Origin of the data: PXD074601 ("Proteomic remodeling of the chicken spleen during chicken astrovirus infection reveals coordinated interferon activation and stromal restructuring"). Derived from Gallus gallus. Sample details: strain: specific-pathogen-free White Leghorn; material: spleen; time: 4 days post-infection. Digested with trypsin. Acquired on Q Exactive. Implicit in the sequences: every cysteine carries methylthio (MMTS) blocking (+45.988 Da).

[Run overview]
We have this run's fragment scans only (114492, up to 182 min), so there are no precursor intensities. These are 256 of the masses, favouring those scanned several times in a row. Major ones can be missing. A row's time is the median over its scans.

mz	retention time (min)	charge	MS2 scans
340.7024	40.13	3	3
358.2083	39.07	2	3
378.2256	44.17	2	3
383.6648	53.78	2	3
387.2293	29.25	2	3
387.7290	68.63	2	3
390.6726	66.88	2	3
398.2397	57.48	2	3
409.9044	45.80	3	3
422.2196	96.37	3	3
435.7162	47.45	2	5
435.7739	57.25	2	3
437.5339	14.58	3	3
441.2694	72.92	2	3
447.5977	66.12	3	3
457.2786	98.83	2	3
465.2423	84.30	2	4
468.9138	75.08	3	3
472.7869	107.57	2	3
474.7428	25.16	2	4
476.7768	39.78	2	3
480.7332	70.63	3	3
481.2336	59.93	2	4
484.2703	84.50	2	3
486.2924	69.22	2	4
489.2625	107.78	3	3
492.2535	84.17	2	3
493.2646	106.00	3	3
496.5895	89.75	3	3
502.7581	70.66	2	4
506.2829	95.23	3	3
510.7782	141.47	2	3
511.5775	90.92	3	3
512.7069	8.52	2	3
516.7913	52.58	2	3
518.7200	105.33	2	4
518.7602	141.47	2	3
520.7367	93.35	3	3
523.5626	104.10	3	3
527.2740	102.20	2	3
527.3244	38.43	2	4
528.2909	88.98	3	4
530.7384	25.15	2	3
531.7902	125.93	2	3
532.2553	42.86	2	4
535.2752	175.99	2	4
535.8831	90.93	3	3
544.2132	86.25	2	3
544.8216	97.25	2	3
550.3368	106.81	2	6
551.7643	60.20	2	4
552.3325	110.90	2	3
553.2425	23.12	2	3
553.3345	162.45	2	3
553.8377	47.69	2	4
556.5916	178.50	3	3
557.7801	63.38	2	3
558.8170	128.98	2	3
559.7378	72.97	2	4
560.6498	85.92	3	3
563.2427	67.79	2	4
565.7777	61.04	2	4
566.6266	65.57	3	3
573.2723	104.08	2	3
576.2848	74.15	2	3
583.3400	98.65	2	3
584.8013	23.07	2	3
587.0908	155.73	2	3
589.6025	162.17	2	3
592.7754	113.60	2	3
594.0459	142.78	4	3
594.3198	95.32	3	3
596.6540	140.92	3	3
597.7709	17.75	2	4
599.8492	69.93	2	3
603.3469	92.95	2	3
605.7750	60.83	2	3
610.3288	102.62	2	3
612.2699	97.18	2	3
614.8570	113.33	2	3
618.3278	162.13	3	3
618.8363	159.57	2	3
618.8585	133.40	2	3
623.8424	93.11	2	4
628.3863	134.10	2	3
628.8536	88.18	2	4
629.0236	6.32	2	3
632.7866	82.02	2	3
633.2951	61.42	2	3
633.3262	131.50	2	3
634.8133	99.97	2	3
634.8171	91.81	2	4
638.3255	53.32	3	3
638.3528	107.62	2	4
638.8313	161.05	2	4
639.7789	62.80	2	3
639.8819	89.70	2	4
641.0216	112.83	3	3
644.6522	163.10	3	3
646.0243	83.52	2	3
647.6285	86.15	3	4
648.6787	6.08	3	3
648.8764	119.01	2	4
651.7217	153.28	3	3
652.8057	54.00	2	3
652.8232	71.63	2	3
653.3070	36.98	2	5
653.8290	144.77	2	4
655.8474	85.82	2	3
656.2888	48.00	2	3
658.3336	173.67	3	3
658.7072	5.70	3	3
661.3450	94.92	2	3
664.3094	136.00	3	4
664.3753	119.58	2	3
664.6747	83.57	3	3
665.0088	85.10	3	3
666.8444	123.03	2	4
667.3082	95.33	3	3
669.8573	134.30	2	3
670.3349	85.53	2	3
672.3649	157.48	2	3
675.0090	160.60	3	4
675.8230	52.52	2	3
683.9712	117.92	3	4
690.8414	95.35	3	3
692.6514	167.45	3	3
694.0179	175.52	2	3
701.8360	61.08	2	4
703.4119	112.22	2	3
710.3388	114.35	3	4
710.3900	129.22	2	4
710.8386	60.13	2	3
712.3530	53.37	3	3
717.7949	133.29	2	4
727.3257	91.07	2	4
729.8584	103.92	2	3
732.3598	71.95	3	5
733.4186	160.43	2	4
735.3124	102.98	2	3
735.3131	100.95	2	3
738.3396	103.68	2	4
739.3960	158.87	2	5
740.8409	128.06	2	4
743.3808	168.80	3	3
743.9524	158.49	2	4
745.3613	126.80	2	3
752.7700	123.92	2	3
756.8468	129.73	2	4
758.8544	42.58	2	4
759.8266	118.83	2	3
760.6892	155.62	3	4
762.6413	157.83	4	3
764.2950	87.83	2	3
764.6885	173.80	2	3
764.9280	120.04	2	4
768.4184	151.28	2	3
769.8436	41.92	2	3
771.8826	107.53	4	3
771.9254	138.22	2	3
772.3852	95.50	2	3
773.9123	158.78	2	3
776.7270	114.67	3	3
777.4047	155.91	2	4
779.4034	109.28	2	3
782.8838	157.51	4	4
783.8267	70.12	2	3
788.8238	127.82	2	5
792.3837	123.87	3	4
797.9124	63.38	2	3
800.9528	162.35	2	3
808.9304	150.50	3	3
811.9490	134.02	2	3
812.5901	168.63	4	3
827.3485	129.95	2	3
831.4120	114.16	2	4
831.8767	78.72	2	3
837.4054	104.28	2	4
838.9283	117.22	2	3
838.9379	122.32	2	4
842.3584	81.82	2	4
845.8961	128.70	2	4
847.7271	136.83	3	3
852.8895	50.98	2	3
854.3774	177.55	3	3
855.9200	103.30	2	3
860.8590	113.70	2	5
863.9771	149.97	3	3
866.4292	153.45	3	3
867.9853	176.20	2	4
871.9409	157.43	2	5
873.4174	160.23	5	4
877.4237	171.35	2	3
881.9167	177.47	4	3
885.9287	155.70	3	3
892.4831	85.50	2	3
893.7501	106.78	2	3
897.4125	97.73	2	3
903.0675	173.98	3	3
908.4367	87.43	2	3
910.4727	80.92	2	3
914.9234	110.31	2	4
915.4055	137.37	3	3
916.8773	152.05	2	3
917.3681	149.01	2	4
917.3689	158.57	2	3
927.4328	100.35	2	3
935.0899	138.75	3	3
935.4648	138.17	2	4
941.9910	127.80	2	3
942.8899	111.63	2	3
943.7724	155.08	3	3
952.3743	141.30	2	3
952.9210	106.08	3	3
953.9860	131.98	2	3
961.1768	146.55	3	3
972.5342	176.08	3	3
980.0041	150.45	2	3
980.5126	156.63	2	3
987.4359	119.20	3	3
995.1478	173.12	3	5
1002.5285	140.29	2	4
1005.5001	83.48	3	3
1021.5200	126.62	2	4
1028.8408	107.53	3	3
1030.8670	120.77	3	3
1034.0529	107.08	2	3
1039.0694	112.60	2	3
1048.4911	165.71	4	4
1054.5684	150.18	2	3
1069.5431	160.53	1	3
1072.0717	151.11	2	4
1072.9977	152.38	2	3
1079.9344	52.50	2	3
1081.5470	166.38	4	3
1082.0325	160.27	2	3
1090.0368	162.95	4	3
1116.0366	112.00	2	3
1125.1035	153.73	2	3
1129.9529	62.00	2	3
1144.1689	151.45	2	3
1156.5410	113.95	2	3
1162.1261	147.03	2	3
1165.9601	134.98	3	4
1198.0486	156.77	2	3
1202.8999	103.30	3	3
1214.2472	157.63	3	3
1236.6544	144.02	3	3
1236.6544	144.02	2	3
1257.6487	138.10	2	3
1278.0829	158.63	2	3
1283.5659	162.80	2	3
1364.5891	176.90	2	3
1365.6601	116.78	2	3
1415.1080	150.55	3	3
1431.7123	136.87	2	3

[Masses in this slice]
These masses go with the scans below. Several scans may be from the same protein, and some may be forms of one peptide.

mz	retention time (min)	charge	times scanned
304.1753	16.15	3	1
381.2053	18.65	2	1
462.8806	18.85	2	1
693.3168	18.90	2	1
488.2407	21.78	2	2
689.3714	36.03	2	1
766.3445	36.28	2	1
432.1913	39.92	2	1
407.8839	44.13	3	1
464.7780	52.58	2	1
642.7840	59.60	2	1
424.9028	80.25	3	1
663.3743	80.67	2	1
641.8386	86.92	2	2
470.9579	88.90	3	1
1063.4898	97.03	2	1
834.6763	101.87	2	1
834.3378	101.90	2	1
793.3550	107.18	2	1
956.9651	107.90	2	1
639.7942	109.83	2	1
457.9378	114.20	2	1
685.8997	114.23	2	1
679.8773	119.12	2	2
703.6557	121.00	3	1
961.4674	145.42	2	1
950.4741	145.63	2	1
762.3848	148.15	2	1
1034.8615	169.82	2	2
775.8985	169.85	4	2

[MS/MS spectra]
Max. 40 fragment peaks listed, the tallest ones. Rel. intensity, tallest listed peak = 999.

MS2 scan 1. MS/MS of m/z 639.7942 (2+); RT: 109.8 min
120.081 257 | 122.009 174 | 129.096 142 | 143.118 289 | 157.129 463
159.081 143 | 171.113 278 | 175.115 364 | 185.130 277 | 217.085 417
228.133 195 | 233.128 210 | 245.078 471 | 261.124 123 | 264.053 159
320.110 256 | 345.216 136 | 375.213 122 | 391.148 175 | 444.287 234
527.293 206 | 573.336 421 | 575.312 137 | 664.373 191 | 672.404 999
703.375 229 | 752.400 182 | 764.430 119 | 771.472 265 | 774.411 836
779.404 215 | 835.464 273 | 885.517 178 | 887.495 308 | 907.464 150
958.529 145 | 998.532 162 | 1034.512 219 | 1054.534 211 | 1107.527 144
Interpreted peaks: 573.34 y5, 672.40 y6 +V, 771.47 y7 +V, 885.52 y8 +N, 1034.51 y9 +C, 245.08 b2 +DE, 217.09 a2
Matches: {"DECNVVEVIGR": "firm"}
Another precursor seems to contribute: GLCAIAQAESLR (2+), giving 171.11 b2, 320.11 b3, 391.15 b4, 575.31 y5, 703.38 y6, 774.41 y7, 887.50 y8, 958.53 y9, 1107.53 y10

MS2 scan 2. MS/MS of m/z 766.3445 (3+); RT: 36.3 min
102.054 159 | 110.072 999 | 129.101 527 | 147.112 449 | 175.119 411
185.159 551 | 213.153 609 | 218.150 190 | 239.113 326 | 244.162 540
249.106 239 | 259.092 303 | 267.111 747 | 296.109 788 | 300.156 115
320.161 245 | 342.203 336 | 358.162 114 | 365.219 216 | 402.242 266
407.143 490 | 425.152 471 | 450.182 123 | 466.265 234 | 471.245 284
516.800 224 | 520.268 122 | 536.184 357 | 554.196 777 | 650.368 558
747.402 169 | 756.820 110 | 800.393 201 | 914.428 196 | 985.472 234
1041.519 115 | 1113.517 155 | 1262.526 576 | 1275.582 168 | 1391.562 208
Interpreted peaks: none
Matches: unassigned

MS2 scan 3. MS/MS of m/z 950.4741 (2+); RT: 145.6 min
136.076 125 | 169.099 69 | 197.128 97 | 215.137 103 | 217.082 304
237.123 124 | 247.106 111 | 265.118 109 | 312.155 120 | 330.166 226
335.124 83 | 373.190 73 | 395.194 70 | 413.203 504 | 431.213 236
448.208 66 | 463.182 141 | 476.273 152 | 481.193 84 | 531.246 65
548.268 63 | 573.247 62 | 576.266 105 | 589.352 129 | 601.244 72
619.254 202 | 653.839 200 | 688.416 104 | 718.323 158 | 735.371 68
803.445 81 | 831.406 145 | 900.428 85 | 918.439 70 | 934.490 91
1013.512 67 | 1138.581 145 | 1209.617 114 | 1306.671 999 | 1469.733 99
Interpreted peaks: 476.27 y4, 589.35 y5 +I, 803.45 y7 +DV, 934.49 y8 +M, 1138.58 y10 +GF, 1209.62 y11 +A, 1306.67 y12 +P, 653.84 y12++, 1469.73 y13 +Y, 735.37 y13++, 217.08 b2 +TD, 330.17 b3 +I, 431.21 b4 +T, 312.16 b3-H2O, 413.20 b4-H2O, 576.27 b5-H2O, 169.10 internal-PA, 197.13 internal-IT-H2O, 215.14 internal-IT, 237.12 internal-TY-CO, 247.11 internal-TY-H2O, 265.12 internal-TY, 373.19 internal-PAGF, 619.25 internal-PAGFMD, 136.08 Imm-Y
Matches: {"TDITYPAGFMDVISIEK": "firm"}

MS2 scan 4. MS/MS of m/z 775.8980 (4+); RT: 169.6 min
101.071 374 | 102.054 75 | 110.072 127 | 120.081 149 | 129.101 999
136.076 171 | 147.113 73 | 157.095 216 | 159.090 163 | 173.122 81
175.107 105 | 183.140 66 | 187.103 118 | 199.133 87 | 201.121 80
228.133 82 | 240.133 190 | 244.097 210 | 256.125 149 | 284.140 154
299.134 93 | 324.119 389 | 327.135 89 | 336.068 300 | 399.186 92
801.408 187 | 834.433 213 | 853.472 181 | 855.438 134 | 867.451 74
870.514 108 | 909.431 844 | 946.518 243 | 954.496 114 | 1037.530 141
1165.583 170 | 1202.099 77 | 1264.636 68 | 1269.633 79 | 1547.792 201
Interpreted peaks: 324.12 y2 +CR, 909.43 y7, 1037.53 y8 +K, 1165.58 y9 +Q, 1264.64 y10 +V, 1547.79 y12 +PW, 801.41 y20+++, 834.43 y21+++ +V, 867.45 y22+++ +V, 157.10 b2 +GV, 129.10 a2, 201.12 internal-TV, 228.13 internal-VQ, 284.14 internal-PW, 101.07 Imm-Q, 102.05 Imm-E, 110.07 Imm-H, 120.08 Imm-F, 159.09 Imm-W
Matches: {"GVQDTVVGEGTHFLIPWVQKPIIFDCR": "good"}

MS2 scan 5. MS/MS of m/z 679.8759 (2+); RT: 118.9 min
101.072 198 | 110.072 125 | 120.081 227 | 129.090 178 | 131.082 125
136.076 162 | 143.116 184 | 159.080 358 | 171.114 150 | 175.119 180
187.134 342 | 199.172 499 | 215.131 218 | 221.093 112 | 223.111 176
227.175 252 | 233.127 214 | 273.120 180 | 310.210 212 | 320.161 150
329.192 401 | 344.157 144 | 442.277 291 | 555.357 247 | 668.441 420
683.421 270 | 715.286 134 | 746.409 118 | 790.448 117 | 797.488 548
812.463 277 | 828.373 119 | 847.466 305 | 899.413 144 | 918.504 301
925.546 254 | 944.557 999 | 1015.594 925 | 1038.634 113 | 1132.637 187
Interpreted peaks: 175.12 y1 +R, 329.19 y3 +GP, 442.28 y4 +L, 555.36 y5 +I, 668.44 y6 +L, 797.49 y7 +E, 944.56 y8 +F, 1015.59 y9 +A, 344.16 b4, 131.08 a2, 171.11 internal-LG, 273.12 internal-SGQ, 101.07 Imm-Q, 120.08 Imm-F
Matches: {"ASGQAFELILGPR": "firm"}
Another precursor seems to contribute: IITLAGPTNAIFK (2+), giving 227.18 b2, 790.45 y7, 847.47 y8, 918.50 y9, 1132.64 y11

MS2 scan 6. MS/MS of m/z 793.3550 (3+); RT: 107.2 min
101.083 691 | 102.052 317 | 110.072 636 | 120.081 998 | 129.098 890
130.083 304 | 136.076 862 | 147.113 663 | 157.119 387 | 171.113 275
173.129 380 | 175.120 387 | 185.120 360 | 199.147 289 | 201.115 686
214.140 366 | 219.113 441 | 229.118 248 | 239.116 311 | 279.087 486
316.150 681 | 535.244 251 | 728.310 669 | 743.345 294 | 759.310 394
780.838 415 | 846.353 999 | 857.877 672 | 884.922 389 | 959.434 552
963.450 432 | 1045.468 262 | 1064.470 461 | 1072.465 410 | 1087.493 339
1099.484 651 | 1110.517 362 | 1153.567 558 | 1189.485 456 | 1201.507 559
Interpreted peaks: 147.11 y1 +K, 1064.47 y8, 743.35 b6, 1072.47 b9 +VDD, 1201.51 b10 +E
Matches: {"LRGWDDVDDEIEEMRQEDK": "good"}

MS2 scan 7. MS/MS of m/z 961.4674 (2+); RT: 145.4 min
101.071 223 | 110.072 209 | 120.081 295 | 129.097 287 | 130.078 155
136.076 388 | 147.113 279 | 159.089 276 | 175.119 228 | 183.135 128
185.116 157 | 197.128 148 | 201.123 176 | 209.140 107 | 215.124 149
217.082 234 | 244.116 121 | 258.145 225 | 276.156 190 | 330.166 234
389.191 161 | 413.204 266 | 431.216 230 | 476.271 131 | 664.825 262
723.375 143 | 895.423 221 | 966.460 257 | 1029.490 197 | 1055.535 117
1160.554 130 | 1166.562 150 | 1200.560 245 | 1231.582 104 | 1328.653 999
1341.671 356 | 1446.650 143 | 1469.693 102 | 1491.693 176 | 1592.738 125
Against scan 3, this peptide measures about 21.99 Da heavier. Recurring here: scan 3's b2, b3, b4 and y4. Moved by the same mass, divided by the ion's charge: that scan's y10 to 1160.55, y11 to 1231.58, y12 to 1328.65, y12++ to 664.83, y13 to 1491.69.
Interpreted peaks: 147.11 y1 +K, 276.16 y2 +E, 476.27 y4 +SI, 1160.55 y10, 1231.58 y11 +A, 1328.65 y12 +P, 664.83 y12++, 1491.69 y13 +Y, 1592.74 y14 +T, 217.08 b2 +TD, 330.17 b3 +I, 431.22 b4 +T, 966.46 b9, 1446.65 b13, 258.15 y2-H2O, 413.20 b4-H2O, 201.12 internal-IS, 120.08 Imm-F, 136.08 Imm-Y
Matches: {"TDITYPAGFMDVISIEK and a sodium ion in place of a proton (+21.982 Da), position not fixed by the fragments": "good"}

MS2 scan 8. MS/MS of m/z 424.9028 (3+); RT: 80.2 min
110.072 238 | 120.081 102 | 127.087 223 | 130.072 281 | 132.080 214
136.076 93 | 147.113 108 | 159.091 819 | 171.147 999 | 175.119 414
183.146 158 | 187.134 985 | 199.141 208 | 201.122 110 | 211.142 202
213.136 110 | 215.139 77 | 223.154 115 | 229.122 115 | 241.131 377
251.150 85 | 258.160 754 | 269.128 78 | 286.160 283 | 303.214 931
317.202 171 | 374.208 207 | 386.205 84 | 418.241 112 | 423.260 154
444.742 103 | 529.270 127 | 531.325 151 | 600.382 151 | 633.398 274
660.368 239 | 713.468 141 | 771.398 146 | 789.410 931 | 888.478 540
Interpreted peaks: 175.12 y1 +R, 303.21 y2 +K, 418.24 y3 +D, 531.33 y4 +L, 660.37 y5 +E, 789.41 y6 +E, 888.48 y7 +V, 444.74 y7++, 771.40 y6-H2O, 386.21 y6-H2O++, 529.27 y8-NH3++, 171.15 a2, 159.09 Imm-W
Matches: {"VVWVEELDKR": "firm"}

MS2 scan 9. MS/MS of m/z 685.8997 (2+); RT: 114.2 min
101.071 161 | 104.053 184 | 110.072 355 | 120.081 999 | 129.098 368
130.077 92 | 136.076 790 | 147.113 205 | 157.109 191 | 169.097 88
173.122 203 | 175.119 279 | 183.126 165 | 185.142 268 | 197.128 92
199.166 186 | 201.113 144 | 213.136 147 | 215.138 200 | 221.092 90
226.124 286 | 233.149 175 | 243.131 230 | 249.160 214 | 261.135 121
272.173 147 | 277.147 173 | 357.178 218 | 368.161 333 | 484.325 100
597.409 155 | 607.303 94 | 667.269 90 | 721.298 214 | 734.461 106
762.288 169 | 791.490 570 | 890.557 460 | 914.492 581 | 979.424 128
Interpreted peaks: 175.12 y1 +R, 272.17 y2 +P, 484.33 y4 +VI, 597.41 y5 +I, 791.49 y7 +GH, 890.56 y8 +V, 221.09 b2 +YG, 368.16 b3 +F, 157.11 y1-H2O, 110.07 Imm-H, 120.08 Imm-F, 136.08 Imm-Y
Matches: {"YGFIVGHIVIPR": "firm"}

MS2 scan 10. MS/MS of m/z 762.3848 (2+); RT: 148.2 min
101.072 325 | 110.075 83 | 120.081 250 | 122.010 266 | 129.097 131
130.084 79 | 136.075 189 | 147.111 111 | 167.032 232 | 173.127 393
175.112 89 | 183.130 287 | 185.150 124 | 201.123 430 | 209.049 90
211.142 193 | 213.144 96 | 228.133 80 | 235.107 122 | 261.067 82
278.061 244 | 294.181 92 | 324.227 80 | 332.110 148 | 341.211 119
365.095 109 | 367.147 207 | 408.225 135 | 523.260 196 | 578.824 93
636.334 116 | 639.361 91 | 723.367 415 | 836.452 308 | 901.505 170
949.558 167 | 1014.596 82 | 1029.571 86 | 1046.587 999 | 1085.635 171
Interpreted peaks: 147.11 y1 +K, 294.18 y2 +F, 408.23 y3 +N, 636.33 y5 +LD, 723.37 y6 +S, 836.45 y7 +L, 1046.59 y9 +PL, 201.12 b2 +LS, 130.08 y1-NH3, 1029.57 y9-NH3, 578.82 y10-H2O++, 332.11 b3-H2O, 173.13 a2, 211.14 internal-PL, 278.06 internal-CQ, 324.23 internal-PLL, 365.10 internal-SCQ, 101.07 Imm-Q, 120.08 Imm-F
Matches: {"LSCQPLLSLDNFK": "firm"}

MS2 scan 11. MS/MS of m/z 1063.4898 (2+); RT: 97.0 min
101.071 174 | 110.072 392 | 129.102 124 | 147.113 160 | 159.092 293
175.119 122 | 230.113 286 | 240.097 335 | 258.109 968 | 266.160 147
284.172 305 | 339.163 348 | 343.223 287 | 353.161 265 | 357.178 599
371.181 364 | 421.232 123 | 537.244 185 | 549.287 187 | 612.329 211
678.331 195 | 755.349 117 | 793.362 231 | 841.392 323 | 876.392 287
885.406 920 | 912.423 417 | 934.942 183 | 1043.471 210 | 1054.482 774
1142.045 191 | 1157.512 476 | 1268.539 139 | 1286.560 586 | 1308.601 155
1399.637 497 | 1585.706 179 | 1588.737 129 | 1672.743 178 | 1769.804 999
Interpreted peaks: 147.11 y1 +K, 284.17 y2 +H, 421.23 y3 +H, 549.29 y4 +Q, 678.33 y5 +E, 841.39 y6 +Y, 912.42 y7 +A, 1043.47 y8 +M, 1157.51 y9 +N, 1286.56 y10 +E, 1399.64 y11 +L, 1585.71 y12 +W, 793.36 y12++, 1672.74 y13 +S, 1769.80 y14 +P, 885.41 y14++, 934.94 y15++ +V, 258.11 b2 +QE, 357.18 b3 +V, 129.10 y1-H2O, 266.16 y2-H2O, 876.39 y14-H2O++, 240.10 b2-H2O, 339.16 b3-H2O, 101.07 a1, 230.11 a2, 1054.48 parent-H2O++, 110.07 Imm-H, 159.09 Imm-W
Matches: {"QEVPSWLENMAYEQHHK": "firm"}

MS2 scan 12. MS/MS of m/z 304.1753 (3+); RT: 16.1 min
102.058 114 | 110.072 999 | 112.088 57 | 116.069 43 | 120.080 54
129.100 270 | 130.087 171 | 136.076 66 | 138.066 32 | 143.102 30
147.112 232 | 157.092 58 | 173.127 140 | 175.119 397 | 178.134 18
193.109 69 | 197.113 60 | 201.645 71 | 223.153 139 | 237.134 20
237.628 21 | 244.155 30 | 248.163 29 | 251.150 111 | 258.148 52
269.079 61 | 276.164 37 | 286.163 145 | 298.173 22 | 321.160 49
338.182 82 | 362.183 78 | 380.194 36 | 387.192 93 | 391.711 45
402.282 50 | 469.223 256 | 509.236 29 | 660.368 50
Interpreted peaks: 147.11 y1 +K, 402.28 y3 +VR, 201.65 y3++, 660.37 y5 +EE, 251.15 b2 +HI, 380.19 b3 +E, 509.24 b4 +E, 130.09 y1-NH3, 362.18 b3-H2O, 223.15 a2, 298.17 parent-H2O+++, 110.07 Imm-H, 112.09 Imm-R-NH3
Matches: {"HIEEVRK": "good"}

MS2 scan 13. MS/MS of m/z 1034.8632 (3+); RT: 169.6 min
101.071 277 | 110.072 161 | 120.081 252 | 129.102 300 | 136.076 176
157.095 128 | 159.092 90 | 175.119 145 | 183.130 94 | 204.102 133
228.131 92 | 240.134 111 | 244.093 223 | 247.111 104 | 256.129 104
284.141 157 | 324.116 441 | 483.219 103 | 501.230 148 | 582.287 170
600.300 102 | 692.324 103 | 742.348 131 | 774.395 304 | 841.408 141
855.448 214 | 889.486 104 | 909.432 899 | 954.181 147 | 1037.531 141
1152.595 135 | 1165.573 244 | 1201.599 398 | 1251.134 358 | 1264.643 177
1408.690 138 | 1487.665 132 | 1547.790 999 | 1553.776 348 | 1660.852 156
Interpreted peaks: 175.12 y1 +R, 324.12 y2 +C, 909.43 y7, 1037.53 y8 +K, 1165.57 y9 +Q, 1264.64 y10 +V, 1547.79 y12 +PW, 774.40 y12++, 1660.85 y13 +I, 1201.60 y20++, 1251.13 y21++ +V, 1408.69 y24++ +DTV, 157.10 b2 +GV, 501.23 b5 +QDT, 600.30 b6 +V, 1553.78 b15, 483.22 b5-H2O, 582.29 b6-H2O, 129.10 a2, 228.13 internal-VQ, 244.09 internal-QD, 101.07 Imm-Q, 110.07 Imm-H, 120.08 Imm-F, 159.09 Imm-W
Matches: {"GVQDTVVGEGTHFLIPWVQKPIIFDCR at M+2": "firm"}

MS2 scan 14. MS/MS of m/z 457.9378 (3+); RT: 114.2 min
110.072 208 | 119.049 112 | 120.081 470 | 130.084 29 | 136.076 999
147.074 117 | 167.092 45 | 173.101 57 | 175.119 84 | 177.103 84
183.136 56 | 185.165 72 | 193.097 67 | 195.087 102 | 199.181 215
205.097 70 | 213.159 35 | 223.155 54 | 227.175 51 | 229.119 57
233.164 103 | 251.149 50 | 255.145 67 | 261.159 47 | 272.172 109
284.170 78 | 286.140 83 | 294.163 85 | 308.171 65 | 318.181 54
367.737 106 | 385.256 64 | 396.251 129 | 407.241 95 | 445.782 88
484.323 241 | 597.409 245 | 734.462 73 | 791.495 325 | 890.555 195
Interpreted peaks: 175.12 y1 +R, 272.17 y2 +P, 385.26 y3 +I, 484.32 y4 +V, 597.41 y5 +I, 734.46 y6 +H, 367.74 y6++, 791.50 y7 +G, 396.25 y7++, 890.56 y8 +V, 445.78 y8++, 255.15 y2-NH3, 193.10 a2, 167.09 internal-GH-CO, 177.10 internal-GF-CO, 185.17 internal-IV-CO, 195.09 internal-GH, 205.10 internal-GF, 213.16 internal-IV, 223.16 internal-HI-CO, 233.16 internal-FI-CO, 251.15 internal-HI, 261.16 internal-FI, 308.17 internal-GHI, 318.18 internal-GFI, 407.24 internal-IVGH, 110.07 Imm-H, 120.08 Imm-F, 136.08 Imm-Y
Matches: {"YGFIVGHIVIPR at M+1": "firm"}

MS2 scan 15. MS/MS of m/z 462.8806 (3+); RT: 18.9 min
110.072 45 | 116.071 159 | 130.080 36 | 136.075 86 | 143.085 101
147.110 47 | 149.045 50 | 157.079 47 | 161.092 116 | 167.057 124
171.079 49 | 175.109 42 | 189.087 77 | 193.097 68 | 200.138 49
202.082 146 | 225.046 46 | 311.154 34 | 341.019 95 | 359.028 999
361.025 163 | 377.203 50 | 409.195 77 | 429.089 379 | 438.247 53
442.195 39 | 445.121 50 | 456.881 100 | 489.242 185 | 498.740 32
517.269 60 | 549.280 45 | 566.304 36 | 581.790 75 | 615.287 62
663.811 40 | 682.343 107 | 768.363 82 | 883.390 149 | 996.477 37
Interpreted peaks: 147.11 y1 +K, 438.25 y4 +GPH, 566.30 y5 +Q, 768.36 y7 +SD, 883.39 y8 +D, 442.20 y8++, 996.48 y9 +I, 498.74 y9++, 189.09 b2 +ST, 549.28 y5-NH3, 171.08 b2-H2O, 161.09 a2, 110.07 Imm-H
Matches: {"STSNIDSDQGPHK at M+1": "firm"}

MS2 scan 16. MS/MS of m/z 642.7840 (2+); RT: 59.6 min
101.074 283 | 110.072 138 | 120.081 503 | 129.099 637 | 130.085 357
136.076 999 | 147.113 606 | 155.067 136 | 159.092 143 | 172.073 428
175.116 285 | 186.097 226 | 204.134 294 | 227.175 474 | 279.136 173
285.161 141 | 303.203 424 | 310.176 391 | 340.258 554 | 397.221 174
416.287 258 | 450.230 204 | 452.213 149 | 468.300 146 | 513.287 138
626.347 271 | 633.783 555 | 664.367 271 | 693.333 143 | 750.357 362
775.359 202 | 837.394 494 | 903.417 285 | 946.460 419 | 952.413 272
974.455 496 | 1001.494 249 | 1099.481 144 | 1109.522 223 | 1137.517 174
Interpreted peaks: 175.12 y1 +R, 450.23 y4 +STS, 693.33 y6 +GW, 750.36 y7 +G, 837.39 y8 +S, 952.41 y9 +D, 1099.48 y10 +F, 633.78 parent-H2O++, 120.08 Imm-F, 159.09 Imm-W
Matches: {"QGFDSGGWSTSR": "firm"}
Another precursor seems to contribute: QRVEICQAYK (2+), giving 147.11 y1, 310.18 y2, 775.36 b6, 903.42 b7, 974.46 b8, 1137.52 b9

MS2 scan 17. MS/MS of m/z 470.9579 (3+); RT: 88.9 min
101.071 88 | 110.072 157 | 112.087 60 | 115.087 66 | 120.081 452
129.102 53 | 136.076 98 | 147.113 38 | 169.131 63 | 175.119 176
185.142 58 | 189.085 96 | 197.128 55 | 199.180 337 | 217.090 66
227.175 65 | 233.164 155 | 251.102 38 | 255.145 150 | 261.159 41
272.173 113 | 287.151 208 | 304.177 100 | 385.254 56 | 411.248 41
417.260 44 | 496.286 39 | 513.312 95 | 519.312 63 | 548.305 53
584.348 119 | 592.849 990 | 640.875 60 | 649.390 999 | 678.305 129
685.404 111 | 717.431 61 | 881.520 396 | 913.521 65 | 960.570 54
Interpreted peaks: 175.12 y1 +R, 272.17 y2 +P, 385.25 y3 +L, 513.31 y4 +Q, 584.35 y5 +A, 685.40 y6 +T, 881.52 y8 +PV, 519.31 y9++ +R, 592.85 y10++ +F, 649.39 y11++ +L, 227.18 b2 +IL, 255.15 y2-NH3, 496.29 y4-NH3, 640.88 y11-NH3++, 199.18 a2, 197.13 internal-PV, 233.16 internal-LF-CO, 261.16 internal-LF, 304.18 internal-FR, 417.26 internal-LFR, 101.07 Imm-Q, 112.09 Imm-R-NH3, 120.08 Imm-F
Matches: {"ILFRPVTAQLPR": "firm"}

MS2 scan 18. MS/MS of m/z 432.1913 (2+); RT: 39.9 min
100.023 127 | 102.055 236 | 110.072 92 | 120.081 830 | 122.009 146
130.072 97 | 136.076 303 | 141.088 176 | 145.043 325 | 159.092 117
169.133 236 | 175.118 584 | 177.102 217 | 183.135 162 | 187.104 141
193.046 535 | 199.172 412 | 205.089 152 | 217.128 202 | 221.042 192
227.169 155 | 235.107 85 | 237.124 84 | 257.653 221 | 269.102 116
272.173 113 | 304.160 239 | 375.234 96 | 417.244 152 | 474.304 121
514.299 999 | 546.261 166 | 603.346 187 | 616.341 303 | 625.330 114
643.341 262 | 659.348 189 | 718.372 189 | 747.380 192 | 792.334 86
Interpreted peaks: 175.12 y1 +R, 304.16 y2 +E, 417.24 y3 +I, 514.30 y4 +P, 257.65 y4++, 643.34 y5 +E, 792.33 y6 +C, 221.04 b2 +AC, 625.33 y5-H2O, 193.05 a2, 102.06 Imm-E
Matches: {"ACEPIER": "firm"}

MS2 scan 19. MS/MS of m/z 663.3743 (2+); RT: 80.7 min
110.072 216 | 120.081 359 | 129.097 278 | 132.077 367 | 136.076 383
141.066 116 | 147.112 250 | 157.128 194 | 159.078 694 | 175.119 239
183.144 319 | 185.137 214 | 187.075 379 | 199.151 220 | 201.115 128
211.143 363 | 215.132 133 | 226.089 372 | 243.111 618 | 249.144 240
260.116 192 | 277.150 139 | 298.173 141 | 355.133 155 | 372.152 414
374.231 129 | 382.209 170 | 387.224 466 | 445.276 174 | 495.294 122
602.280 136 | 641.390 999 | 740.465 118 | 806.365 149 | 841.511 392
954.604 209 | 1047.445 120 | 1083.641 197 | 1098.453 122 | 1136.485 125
Interpreted peaks: 147.11 y1 +K, 445.28 y4 +ANL, 641.39 y6 +PV, 740.47 y7 +V, 841.51 y8 +T, 954.60 y9 +I, 1083.64 y10 +E, 243.11 b2 +NQ, 372.15 b3 +E, 298.17 internal-TVP, 382.21 internal-PVAN, 495.29 internal-PVANL
Matches: {"NQEITVPVANLK": "firm"}

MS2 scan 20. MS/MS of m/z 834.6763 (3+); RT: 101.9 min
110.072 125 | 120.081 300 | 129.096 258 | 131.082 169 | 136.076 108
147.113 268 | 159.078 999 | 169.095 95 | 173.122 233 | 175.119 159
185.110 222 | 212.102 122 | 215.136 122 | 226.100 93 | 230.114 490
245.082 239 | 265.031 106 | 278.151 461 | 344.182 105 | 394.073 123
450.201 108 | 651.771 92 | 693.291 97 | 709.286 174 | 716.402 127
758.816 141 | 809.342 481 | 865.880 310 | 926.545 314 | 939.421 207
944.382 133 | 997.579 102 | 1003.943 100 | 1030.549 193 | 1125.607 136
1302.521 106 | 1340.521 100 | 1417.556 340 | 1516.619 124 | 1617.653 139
Interpreted peaks: 147.11 y1 +K, 278.15 y2 +M, 450.20 y4 +GD, 693.29 y6 +QD, 944.38 y8 +NH, 1302.52 y11 +ETQ, 651.77 y11++, 1417.56 y12 +D, 709.29 y12++, 1516.62 y13 +V, 758.82 y13++, 1617.65 y14 +T, 809.34 y14++, 865.88 y15++ +L, 939.42 y16++ +F, 1003.94 y17++ +E, 159.08 b2 +TG, 230.11 b3 +A, 212.10 b3-H2O, 131.08 a2, 215.14 internal-LT, 265.03 internal-CD, 394.07 internal-CDE, 110.07 Imm-H, 120.08 Imm-F
Matches: {"TGACDEFLTVDETQNHQDGDMK at M+2": "firm"}

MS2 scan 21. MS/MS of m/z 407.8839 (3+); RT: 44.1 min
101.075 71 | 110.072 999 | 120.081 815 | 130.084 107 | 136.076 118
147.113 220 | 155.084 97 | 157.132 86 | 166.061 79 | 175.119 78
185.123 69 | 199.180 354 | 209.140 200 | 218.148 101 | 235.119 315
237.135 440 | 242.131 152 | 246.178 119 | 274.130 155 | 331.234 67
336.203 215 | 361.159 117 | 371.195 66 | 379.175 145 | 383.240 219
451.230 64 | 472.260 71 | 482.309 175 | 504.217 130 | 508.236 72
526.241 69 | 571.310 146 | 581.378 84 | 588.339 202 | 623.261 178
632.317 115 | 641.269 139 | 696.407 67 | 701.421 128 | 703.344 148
Interpreted peaks: 147.11 y1 +K, 246.18 y2 +V, 383.24 y3 +H, 482.31 y4 +V, 581.38 y5 +V, 696.41 y6 +D, 235.12 b2 +HP, 379.18 b4 +GS, 526.24 b5 +F, 641.27 b6 +D, 130.08 y1-NH3, 274.13 b3-H2O, 361.16 b4-H2O, 508.24 b5-H2O, 623.26 b6-H2O, 209.14 internal-VH-CO, 237.14 internal-VH, 336.20 internal-VVH, 451.23 internal-DVVH, 110.07 Imm-H, 120.08 Imm-F
Matches: {"HPGSFDVVHVK": "firm"}

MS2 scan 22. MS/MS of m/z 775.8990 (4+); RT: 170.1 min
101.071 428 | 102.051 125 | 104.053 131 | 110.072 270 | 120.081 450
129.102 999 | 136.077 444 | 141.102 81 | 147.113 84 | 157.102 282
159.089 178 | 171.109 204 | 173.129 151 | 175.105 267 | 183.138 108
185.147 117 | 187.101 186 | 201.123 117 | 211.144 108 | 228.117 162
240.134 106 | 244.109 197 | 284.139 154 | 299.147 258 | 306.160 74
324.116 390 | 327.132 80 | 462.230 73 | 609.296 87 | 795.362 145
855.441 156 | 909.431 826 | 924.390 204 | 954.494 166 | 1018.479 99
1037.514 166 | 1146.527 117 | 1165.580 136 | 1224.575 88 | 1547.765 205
Same precursor as scan 4. Recurring here: scan 4's y2, y7, y8, y9 and y12.
Interpreted peaks: 324.12 y2 +CR, 909.43 y7, 1037.51 y8 +K, 1165.58 y9 +Q, 1547.77 y12 +PWV, 795.36 y6-NH3, 129.10 a2, 173.13 internal-TV-CO, 201.12 internal-TV, 211.14 internal-IP, 284.14 internal-PW, 101.07 Imm-Q, 110.07 Imm-H, 120.08 Imm-F, 159.09 Imm-W
Matches: {"GVQDTVVGEGTHFLIPWVQKPIIFDCR": "tentative"}

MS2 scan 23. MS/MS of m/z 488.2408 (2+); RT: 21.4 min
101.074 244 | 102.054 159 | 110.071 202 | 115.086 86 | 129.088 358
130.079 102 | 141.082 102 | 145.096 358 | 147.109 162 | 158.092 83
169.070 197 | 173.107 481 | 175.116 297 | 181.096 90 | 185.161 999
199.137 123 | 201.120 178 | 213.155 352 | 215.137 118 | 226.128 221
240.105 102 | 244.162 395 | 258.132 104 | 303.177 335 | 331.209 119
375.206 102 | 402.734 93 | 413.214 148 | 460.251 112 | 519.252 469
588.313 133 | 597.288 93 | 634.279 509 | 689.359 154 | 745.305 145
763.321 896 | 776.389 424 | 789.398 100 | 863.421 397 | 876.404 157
Interpreted peaks: 175.12 y1 +R, 303.18 y2 +Q, 201.12 b2 +TV, 158.09 y1-NH3, 102.05 Imm-E
Matches: {"TVDELDQR": "good"}

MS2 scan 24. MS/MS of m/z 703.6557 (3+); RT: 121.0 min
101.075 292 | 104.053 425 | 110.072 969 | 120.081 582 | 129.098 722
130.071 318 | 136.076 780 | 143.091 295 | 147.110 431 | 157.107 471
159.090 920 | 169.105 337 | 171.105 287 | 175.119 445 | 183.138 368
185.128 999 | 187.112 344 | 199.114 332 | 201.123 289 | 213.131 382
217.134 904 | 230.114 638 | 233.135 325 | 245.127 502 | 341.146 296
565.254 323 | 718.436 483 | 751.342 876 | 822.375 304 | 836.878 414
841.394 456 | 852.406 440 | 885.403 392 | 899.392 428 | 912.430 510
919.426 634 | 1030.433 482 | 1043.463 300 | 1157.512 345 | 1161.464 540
Compared with scan 11, this peptide measures about 17.02 Da lighter. The peaks in common include scan 11's y6, y7, y8, y9 and y14++.
Interpreted peaks: 841.39 y6, 912.43 y7 +A, 1043.46 y8 +M, 1157.51 y9 +N, 836.88 y13++, 885.40 y14++ +P, 104.05 Imm-M, 110.07 Imm-H, 136.08 Imm-Y, 159.09 Imm-W
Matches: {"(-17.03)-QEVPSWLENMAYEQHHK": "good"}
Another precursor seems to contribute: TPPNEALEPENPAWICQR (3+), giving 175.12 y1, 565.25 y4, 822.38 y6, 852.41 b8, 919.43 y7

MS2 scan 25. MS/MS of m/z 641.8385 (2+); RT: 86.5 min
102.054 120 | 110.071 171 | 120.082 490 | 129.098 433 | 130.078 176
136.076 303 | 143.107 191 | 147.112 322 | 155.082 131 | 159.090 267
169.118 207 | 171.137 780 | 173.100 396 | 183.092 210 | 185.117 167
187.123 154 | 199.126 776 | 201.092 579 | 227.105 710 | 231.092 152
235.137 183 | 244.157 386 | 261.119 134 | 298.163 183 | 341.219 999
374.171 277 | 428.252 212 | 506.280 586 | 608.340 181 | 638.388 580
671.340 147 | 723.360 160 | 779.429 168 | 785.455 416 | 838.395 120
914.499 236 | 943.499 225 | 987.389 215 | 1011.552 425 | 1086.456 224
Interpreted peaks: 147.11 y1 +K, 341.22 y3 +PP, 428.25 y4 +S, 638.39 y6 +PL, 785.46 y7 +F, 914.50 y8 +E, 1011.55 y9 +P, 506.28 y9++, 102.05 a1, 374.17 internal-PEF, 671.34 internal-PEFPLS, 120.08 Imm-F
Matches: {"EAAPEFPLSPPK": "firm"}

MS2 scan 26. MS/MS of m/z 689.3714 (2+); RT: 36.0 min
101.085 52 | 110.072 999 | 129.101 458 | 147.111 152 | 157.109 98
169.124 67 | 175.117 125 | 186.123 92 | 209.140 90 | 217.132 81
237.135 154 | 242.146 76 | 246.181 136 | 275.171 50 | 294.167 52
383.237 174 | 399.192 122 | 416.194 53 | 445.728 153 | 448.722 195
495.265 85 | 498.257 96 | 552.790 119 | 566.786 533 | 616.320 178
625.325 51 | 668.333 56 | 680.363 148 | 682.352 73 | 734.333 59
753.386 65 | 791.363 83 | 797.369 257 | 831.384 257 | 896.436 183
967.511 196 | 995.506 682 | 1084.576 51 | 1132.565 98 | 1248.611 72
Relative to scan 21, the neutral mass is about 156.10 Da heavier. Shared peaks include scan 21's y1, y2 and y3. Moved by the same mass: that scan's b6 to 797.37 (b7 here).
Interpreted peaks: 147.11 y1 +K, 246.18 y2 +V, 383.24 y3 +H, 1084.58 y10, 294.17 b2 +RH, 797.37 b7, 399.19 b7++, 896.44 b8 +V, 448.72 b8++, 995.51 b9 +V, 498.26 b9++, 1132.57 b10 +H, 566.79 b10++, 616.32 b11++ +V, 129.10 y1-H2O, 967.51 a9, 680.36 parent-H2O++, 209.14 internal-VH-CO, 237.14 internal-VH, 110.07 Imm-H
Matches: {"RHPGSFDVVHVK": "firm"}

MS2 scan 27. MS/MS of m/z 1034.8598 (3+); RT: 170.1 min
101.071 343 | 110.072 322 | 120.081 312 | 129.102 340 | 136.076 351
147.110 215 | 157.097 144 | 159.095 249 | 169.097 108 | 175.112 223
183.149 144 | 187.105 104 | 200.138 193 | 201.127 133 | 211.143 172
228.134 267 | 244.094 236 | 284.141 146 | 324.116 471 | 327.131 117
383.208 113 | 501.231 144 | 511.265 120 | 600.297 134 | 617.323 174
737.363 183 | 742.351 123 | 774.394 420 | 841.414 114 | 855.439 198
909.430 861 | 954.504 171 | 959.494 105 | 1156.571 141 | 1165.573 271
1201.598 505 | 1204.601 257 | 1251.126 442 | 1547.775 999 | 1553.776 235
Interpreted peaks: 324.12 y2 +CR, 909.43 y7, 1165.57 y9 +QK, 1547.78 y12 +PWV, 774.39 y12++, 1201.60 y20++, 1251.13 y21++ +V, 157.10 b2 +GV, 501.23 b5 +QDT, 600.30 b6 +V, 1553.78 b15, 959.49 b18-H2O++, 129.10 a2, 183.15 internal-IP-CO, 200.14 internal-VQ-CO, 211.14 internal-IP, 228.13 internal-VQ, 244.09 internal-QD, 383.21 internal-PWV, 511.27 internal-PWVQ, 101.07 Imm-Q, 110.07 Imm-H, 120.08 Imm-F
Matches: {"GVQDTVVGEGTHFLIPWVQKPIIFDCR at M+2": "good"}

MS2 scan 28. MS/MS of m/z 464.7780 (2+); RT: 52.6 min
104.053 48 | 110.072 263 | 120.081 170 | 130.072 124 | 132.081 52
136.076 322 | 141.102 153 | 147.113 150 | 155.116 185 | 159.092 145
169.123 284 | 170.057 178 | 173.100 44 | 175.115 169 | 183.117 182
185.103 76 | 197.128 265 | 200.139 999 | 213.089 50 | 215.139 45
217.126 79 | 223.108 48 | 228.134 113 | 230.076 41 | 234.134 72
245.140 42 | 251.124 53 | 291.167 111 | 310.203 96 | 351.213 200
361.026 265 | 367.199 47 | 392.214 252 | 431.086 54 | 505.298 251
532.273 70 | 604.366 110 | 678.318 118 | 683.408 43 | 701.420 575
Interpreted peaks: 147.11 y1 +K, 291.17 y3 +GS, 392.21 y4 +T, 505.30 y5 +I, 604.37 y6 +V, 701.42 y7 +P, 351.21 y7++, 228.13 b2 +NI, 683.41 y7-H2O, 200.14 a2, 197.13 internal-PV, 215.14 internal-IT
Matches: {"NIPVITGSK": "firm"}

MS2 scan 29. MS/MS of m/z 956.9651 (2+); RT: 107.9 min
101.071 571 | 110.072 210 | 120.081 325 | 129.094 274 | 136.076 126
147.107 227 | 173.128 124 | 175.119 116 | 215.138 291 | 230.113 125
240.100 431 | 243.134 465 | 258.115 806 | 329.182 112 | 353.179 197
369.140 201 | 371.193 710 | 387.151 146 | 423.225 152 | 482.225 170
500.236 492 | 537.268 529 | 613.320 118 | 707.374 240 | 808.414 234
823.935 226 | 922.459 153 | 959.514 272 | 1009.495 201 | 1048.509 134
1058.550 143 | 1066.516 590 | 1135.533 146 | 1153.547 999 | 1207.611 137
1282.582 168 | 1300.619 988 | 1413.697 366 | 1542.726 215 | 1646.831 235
Interpreted peaks: 423.23 y3 +FEK, 537.27 y4 +N, 707.37 y6 +GI, 808.41 y7 +T, 922.46 y8 +N, 1009.50 y9 +S, 1066.52 y10 +G, 1153.55 y11 +S, 1300.62 y12 +F, 1413.70 y13 +L, 243.13 b2 +LE, 371.19 b3 +Q, 500.24 b4 +E, 613.32 b5 +L, 1048.51 y10-H2O, 1135.53 y11-H2O, 353.18 b3-H2O, 482.23 b4-H2O, 215.14 a2, 369.14 internal-EQE-H2O, 387.15 internal-EQE, 101.07 Imm-Q, 120.08 Imm-F
Matches: {"LEQELFSGSNTGINFEK": "firm"}

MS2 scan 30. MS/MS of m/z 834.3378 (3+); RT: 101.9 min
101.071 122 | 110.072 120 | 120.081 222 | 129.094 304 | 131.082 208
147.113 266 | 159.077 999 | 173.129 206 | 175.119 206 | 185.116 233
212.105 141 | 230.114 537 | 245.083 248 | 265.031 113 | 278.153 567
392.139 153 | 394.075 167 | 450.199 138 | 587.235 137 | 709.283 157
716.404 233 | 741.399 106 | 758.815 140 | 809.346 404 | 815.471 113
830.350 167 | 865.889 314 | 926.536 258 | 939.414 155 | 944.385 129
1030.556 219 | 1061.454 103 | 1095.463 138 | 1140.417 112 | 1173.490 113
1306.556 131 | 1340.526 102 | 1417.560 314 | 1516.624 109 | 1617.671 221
Interpreted peaks: 147.11 y1 +K, 278.15 y2 +M, 450.20 y4 +GD, 830.35 y7 +HQD, 944.39 y8 +N, 1173.49 y10 +TQ, 1417.56 y12 +DE, 709.28 y12++, 1516.62 y13 +V, 758.82 y13++, 1617.67 y14 +T, 809.35 y14++, 865.89 y15++ +L, 939.41 y16++ +F, 1061.45 y18++ +DE, 159.08 b2 +TG, 230.11 b3 +A, 212.11 b3-H2O, 131.08 a2, 265.03 internal-CD, 394.08 internal-CDE, 101.07 Imm-Q, 110.07 Imm-H, 120.08 Imm-F
Matches: {"TGACDEFLTVDETQNHQDGDMK at M+1": "firm"}

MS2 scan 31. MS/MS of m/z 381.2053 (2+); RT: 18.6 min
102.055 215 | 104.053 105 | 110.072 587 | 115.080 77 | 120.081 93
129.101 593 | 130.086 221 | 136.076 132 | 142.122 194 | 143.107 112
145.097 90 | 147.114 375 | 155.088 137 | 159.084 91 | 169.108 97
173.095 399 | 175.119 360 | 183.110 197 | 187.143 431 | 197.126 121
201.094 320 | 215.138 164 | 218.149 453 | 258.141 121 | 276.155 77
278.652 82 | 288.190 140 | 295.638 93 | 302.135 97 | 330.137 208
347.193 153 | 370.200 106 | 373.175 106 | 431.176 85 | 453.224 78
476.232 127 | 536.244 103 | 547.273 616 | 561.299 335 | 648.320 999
Interpreted peaks: 147.11 y1 +K, 218.15 y2 +A, 347.19 y3 +E, 476.23 y4 +E, 547.27 y5 +A, 648.32 y6 +T, 215.14 b2 +IT, 129.10 y1-H2O, 130.09 y1-NH3, 197.13 b2-H2O, 187.14 a2, 302.14 internal-TAE, 431.18 internal-TAEE, 102.06 Imm-E
Matches: {"ITAEEAK": "good", "ITEAAEK": "speculative"}
More than one sequence is compatible with the scan.

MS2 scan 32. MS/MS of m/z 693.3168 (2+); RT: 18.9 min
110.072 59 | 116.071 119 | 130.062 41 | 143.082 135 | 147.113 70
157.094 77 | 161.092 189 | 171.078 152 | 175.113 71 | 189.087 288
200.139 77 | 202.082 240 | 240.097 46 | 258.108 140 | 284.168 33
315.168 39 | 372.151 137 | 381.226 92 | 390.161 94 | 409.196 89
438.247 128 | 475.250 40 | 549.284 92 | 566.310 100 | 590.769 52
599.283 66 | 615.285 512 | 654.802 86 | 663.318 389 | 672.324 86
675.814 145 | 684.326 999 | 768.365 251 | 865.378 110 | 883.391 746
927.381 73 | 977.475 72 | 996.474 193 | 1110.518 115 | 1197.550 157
Interpreted peaks: 147.11 y1 +K, 381.23 y3 +PH, 438.25 y4 +G, 566.31 y5 +Q, 768.37 y7 +SD, 883.39 y8 +D, 996.47 y9 +I, 1110.52 y10 +N, 1197.55 y11 +S, 599.28 y11++, 189.09 b2 +ST, 390.16 b4 +SN, 549.28 y5-NH3, 663.32 y6-H2O, 865.38 y8-H2O, 590.77 y11-NH3++, 171.08 b2-H2O, 258.11 b3-H2O, 372.15 b4-H2O, 161.09 a2, 202.08 internal-SN, 315.17 internal-SNI, 110.07 Imm-H
Matches: {"STSNIDSDQGPHK": "firm"}

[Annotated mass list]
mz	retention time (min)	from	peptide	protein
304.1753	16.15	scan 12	HIEEVRK	STMN1
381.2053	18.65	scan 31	ITAEEAK	RPS4
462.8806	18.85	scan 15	STSNIDSDQGPHK at M+1	CD44
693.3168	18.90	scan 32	STSNIDSDQGPHK	CD44
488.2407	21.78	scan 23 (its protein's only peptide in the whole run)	TVDELDQR	DDX49 (rests on one peptide)
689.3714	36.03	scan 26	RHPGSFDVVHVK	RPS4
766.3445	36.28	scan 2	unassigned	-
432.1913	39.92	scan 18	ACEPIER	CD44
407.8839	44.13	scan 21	HPGSFDVVHVK	RPS4
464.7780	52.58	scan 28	NIPVITGSK	PHB1
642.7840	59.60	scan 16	QGFDSGGWSTSR	DDX3X
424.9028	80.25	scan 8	VVWVEELDKR	DDX3X
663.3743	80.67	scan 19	NQEITVPVANLK	NPM3
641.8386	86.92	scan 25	EAAPEFPLSPPK	STMN1
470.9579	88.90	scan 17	ILFRPVTAQLPR	PHB1
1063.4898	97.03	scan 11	QEVPSWLENMAYEQHHK	DDX3X
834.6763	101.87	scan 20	TGACDEFLTVDETQNHQDGDMK at M+2	CD44
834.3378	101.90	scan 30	TGACDEFLTVDETQNHQDGDMK at M+1	CD44
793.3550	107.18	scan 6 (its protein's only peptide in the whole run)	LRGWDDVDDEIEEMRQEDK	SLC2A5 (rests on one peptide)
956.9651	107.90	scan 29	LEQELFSGSNTGINFEK	DDX3X
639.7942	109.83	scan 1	DECNVVEVIGR	NPM3
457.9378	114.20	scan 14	YGFIVGHIVIPR at M+1	CD44
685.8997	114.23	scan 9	YGFIVGHIVIPR	CD44
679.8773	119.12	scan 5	ASGQAFELILGPR	STMN1
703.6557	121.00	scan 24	(-17.03)-QEVPSWLENMAYEQHHK	DDX3X
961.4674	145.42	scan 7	TDITYPAGFMDVISIEK with a sodium ion in place of a proton (+21.982 Da); the site is not settled	RPS4
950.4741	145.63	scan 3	TDITYPAGFMDVISIEK	RPS4
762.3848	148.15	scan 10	LSCQPLLSLDNFK	NPM3
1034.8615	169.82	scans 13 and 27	GVQDTVVGEGTHFLIPWVQKPIIFDCR at M+2	PHB1
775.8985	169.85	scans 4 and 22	GVQDTVVGEGTHFLIPWVQKPIIFDCR	PHB1

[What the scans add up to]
- Scans 1, 10 and 19: 3 peptides of Nucleophosmin/nucleoplasmin 3 (NPM3, A0A8V0ZN24). These scans cover residues 129-139 and 143-167 of its 228 residues.
- Scans 3, 7, 21, 26 and 31: 4 peptides of Small ribosomal subunit protein eS4 (RPS4, P47836). These scans cover residues 78-94, 114-120 and 200-211 of its 263 residues.
- Scans 4, 13, 17, 27 and 28: 3 peptides of Prohibitin 1 (PHB1, P84173). These scans cover residues 44-70, 75-83 and 94-105 of its 272 residues. Scan 22 may belong here too.
- Scans 5, 12 and 25: 3 peptides of Stathmin (STMN1, P31395). These scans cover residues 15-27, 30-41 and 129-135 of its 148 residues.
- Scans 8, 11, 16, 24 and 29: 4 peptides of RNA helicase (DDX3X, A0A8V0XGV3). These scans cover residues 51-62, 138-154, 411-420 and 557-573 of its 652 residues.
- Scans 9, 14, 15, 18, 20, 30 and 32: 4 peptides of CD44 antigen (CD44, A0A8V1A8P7). These scans cover residues 79-90, 129-135, 952-964 and 1065-1086 of its 1089 residues.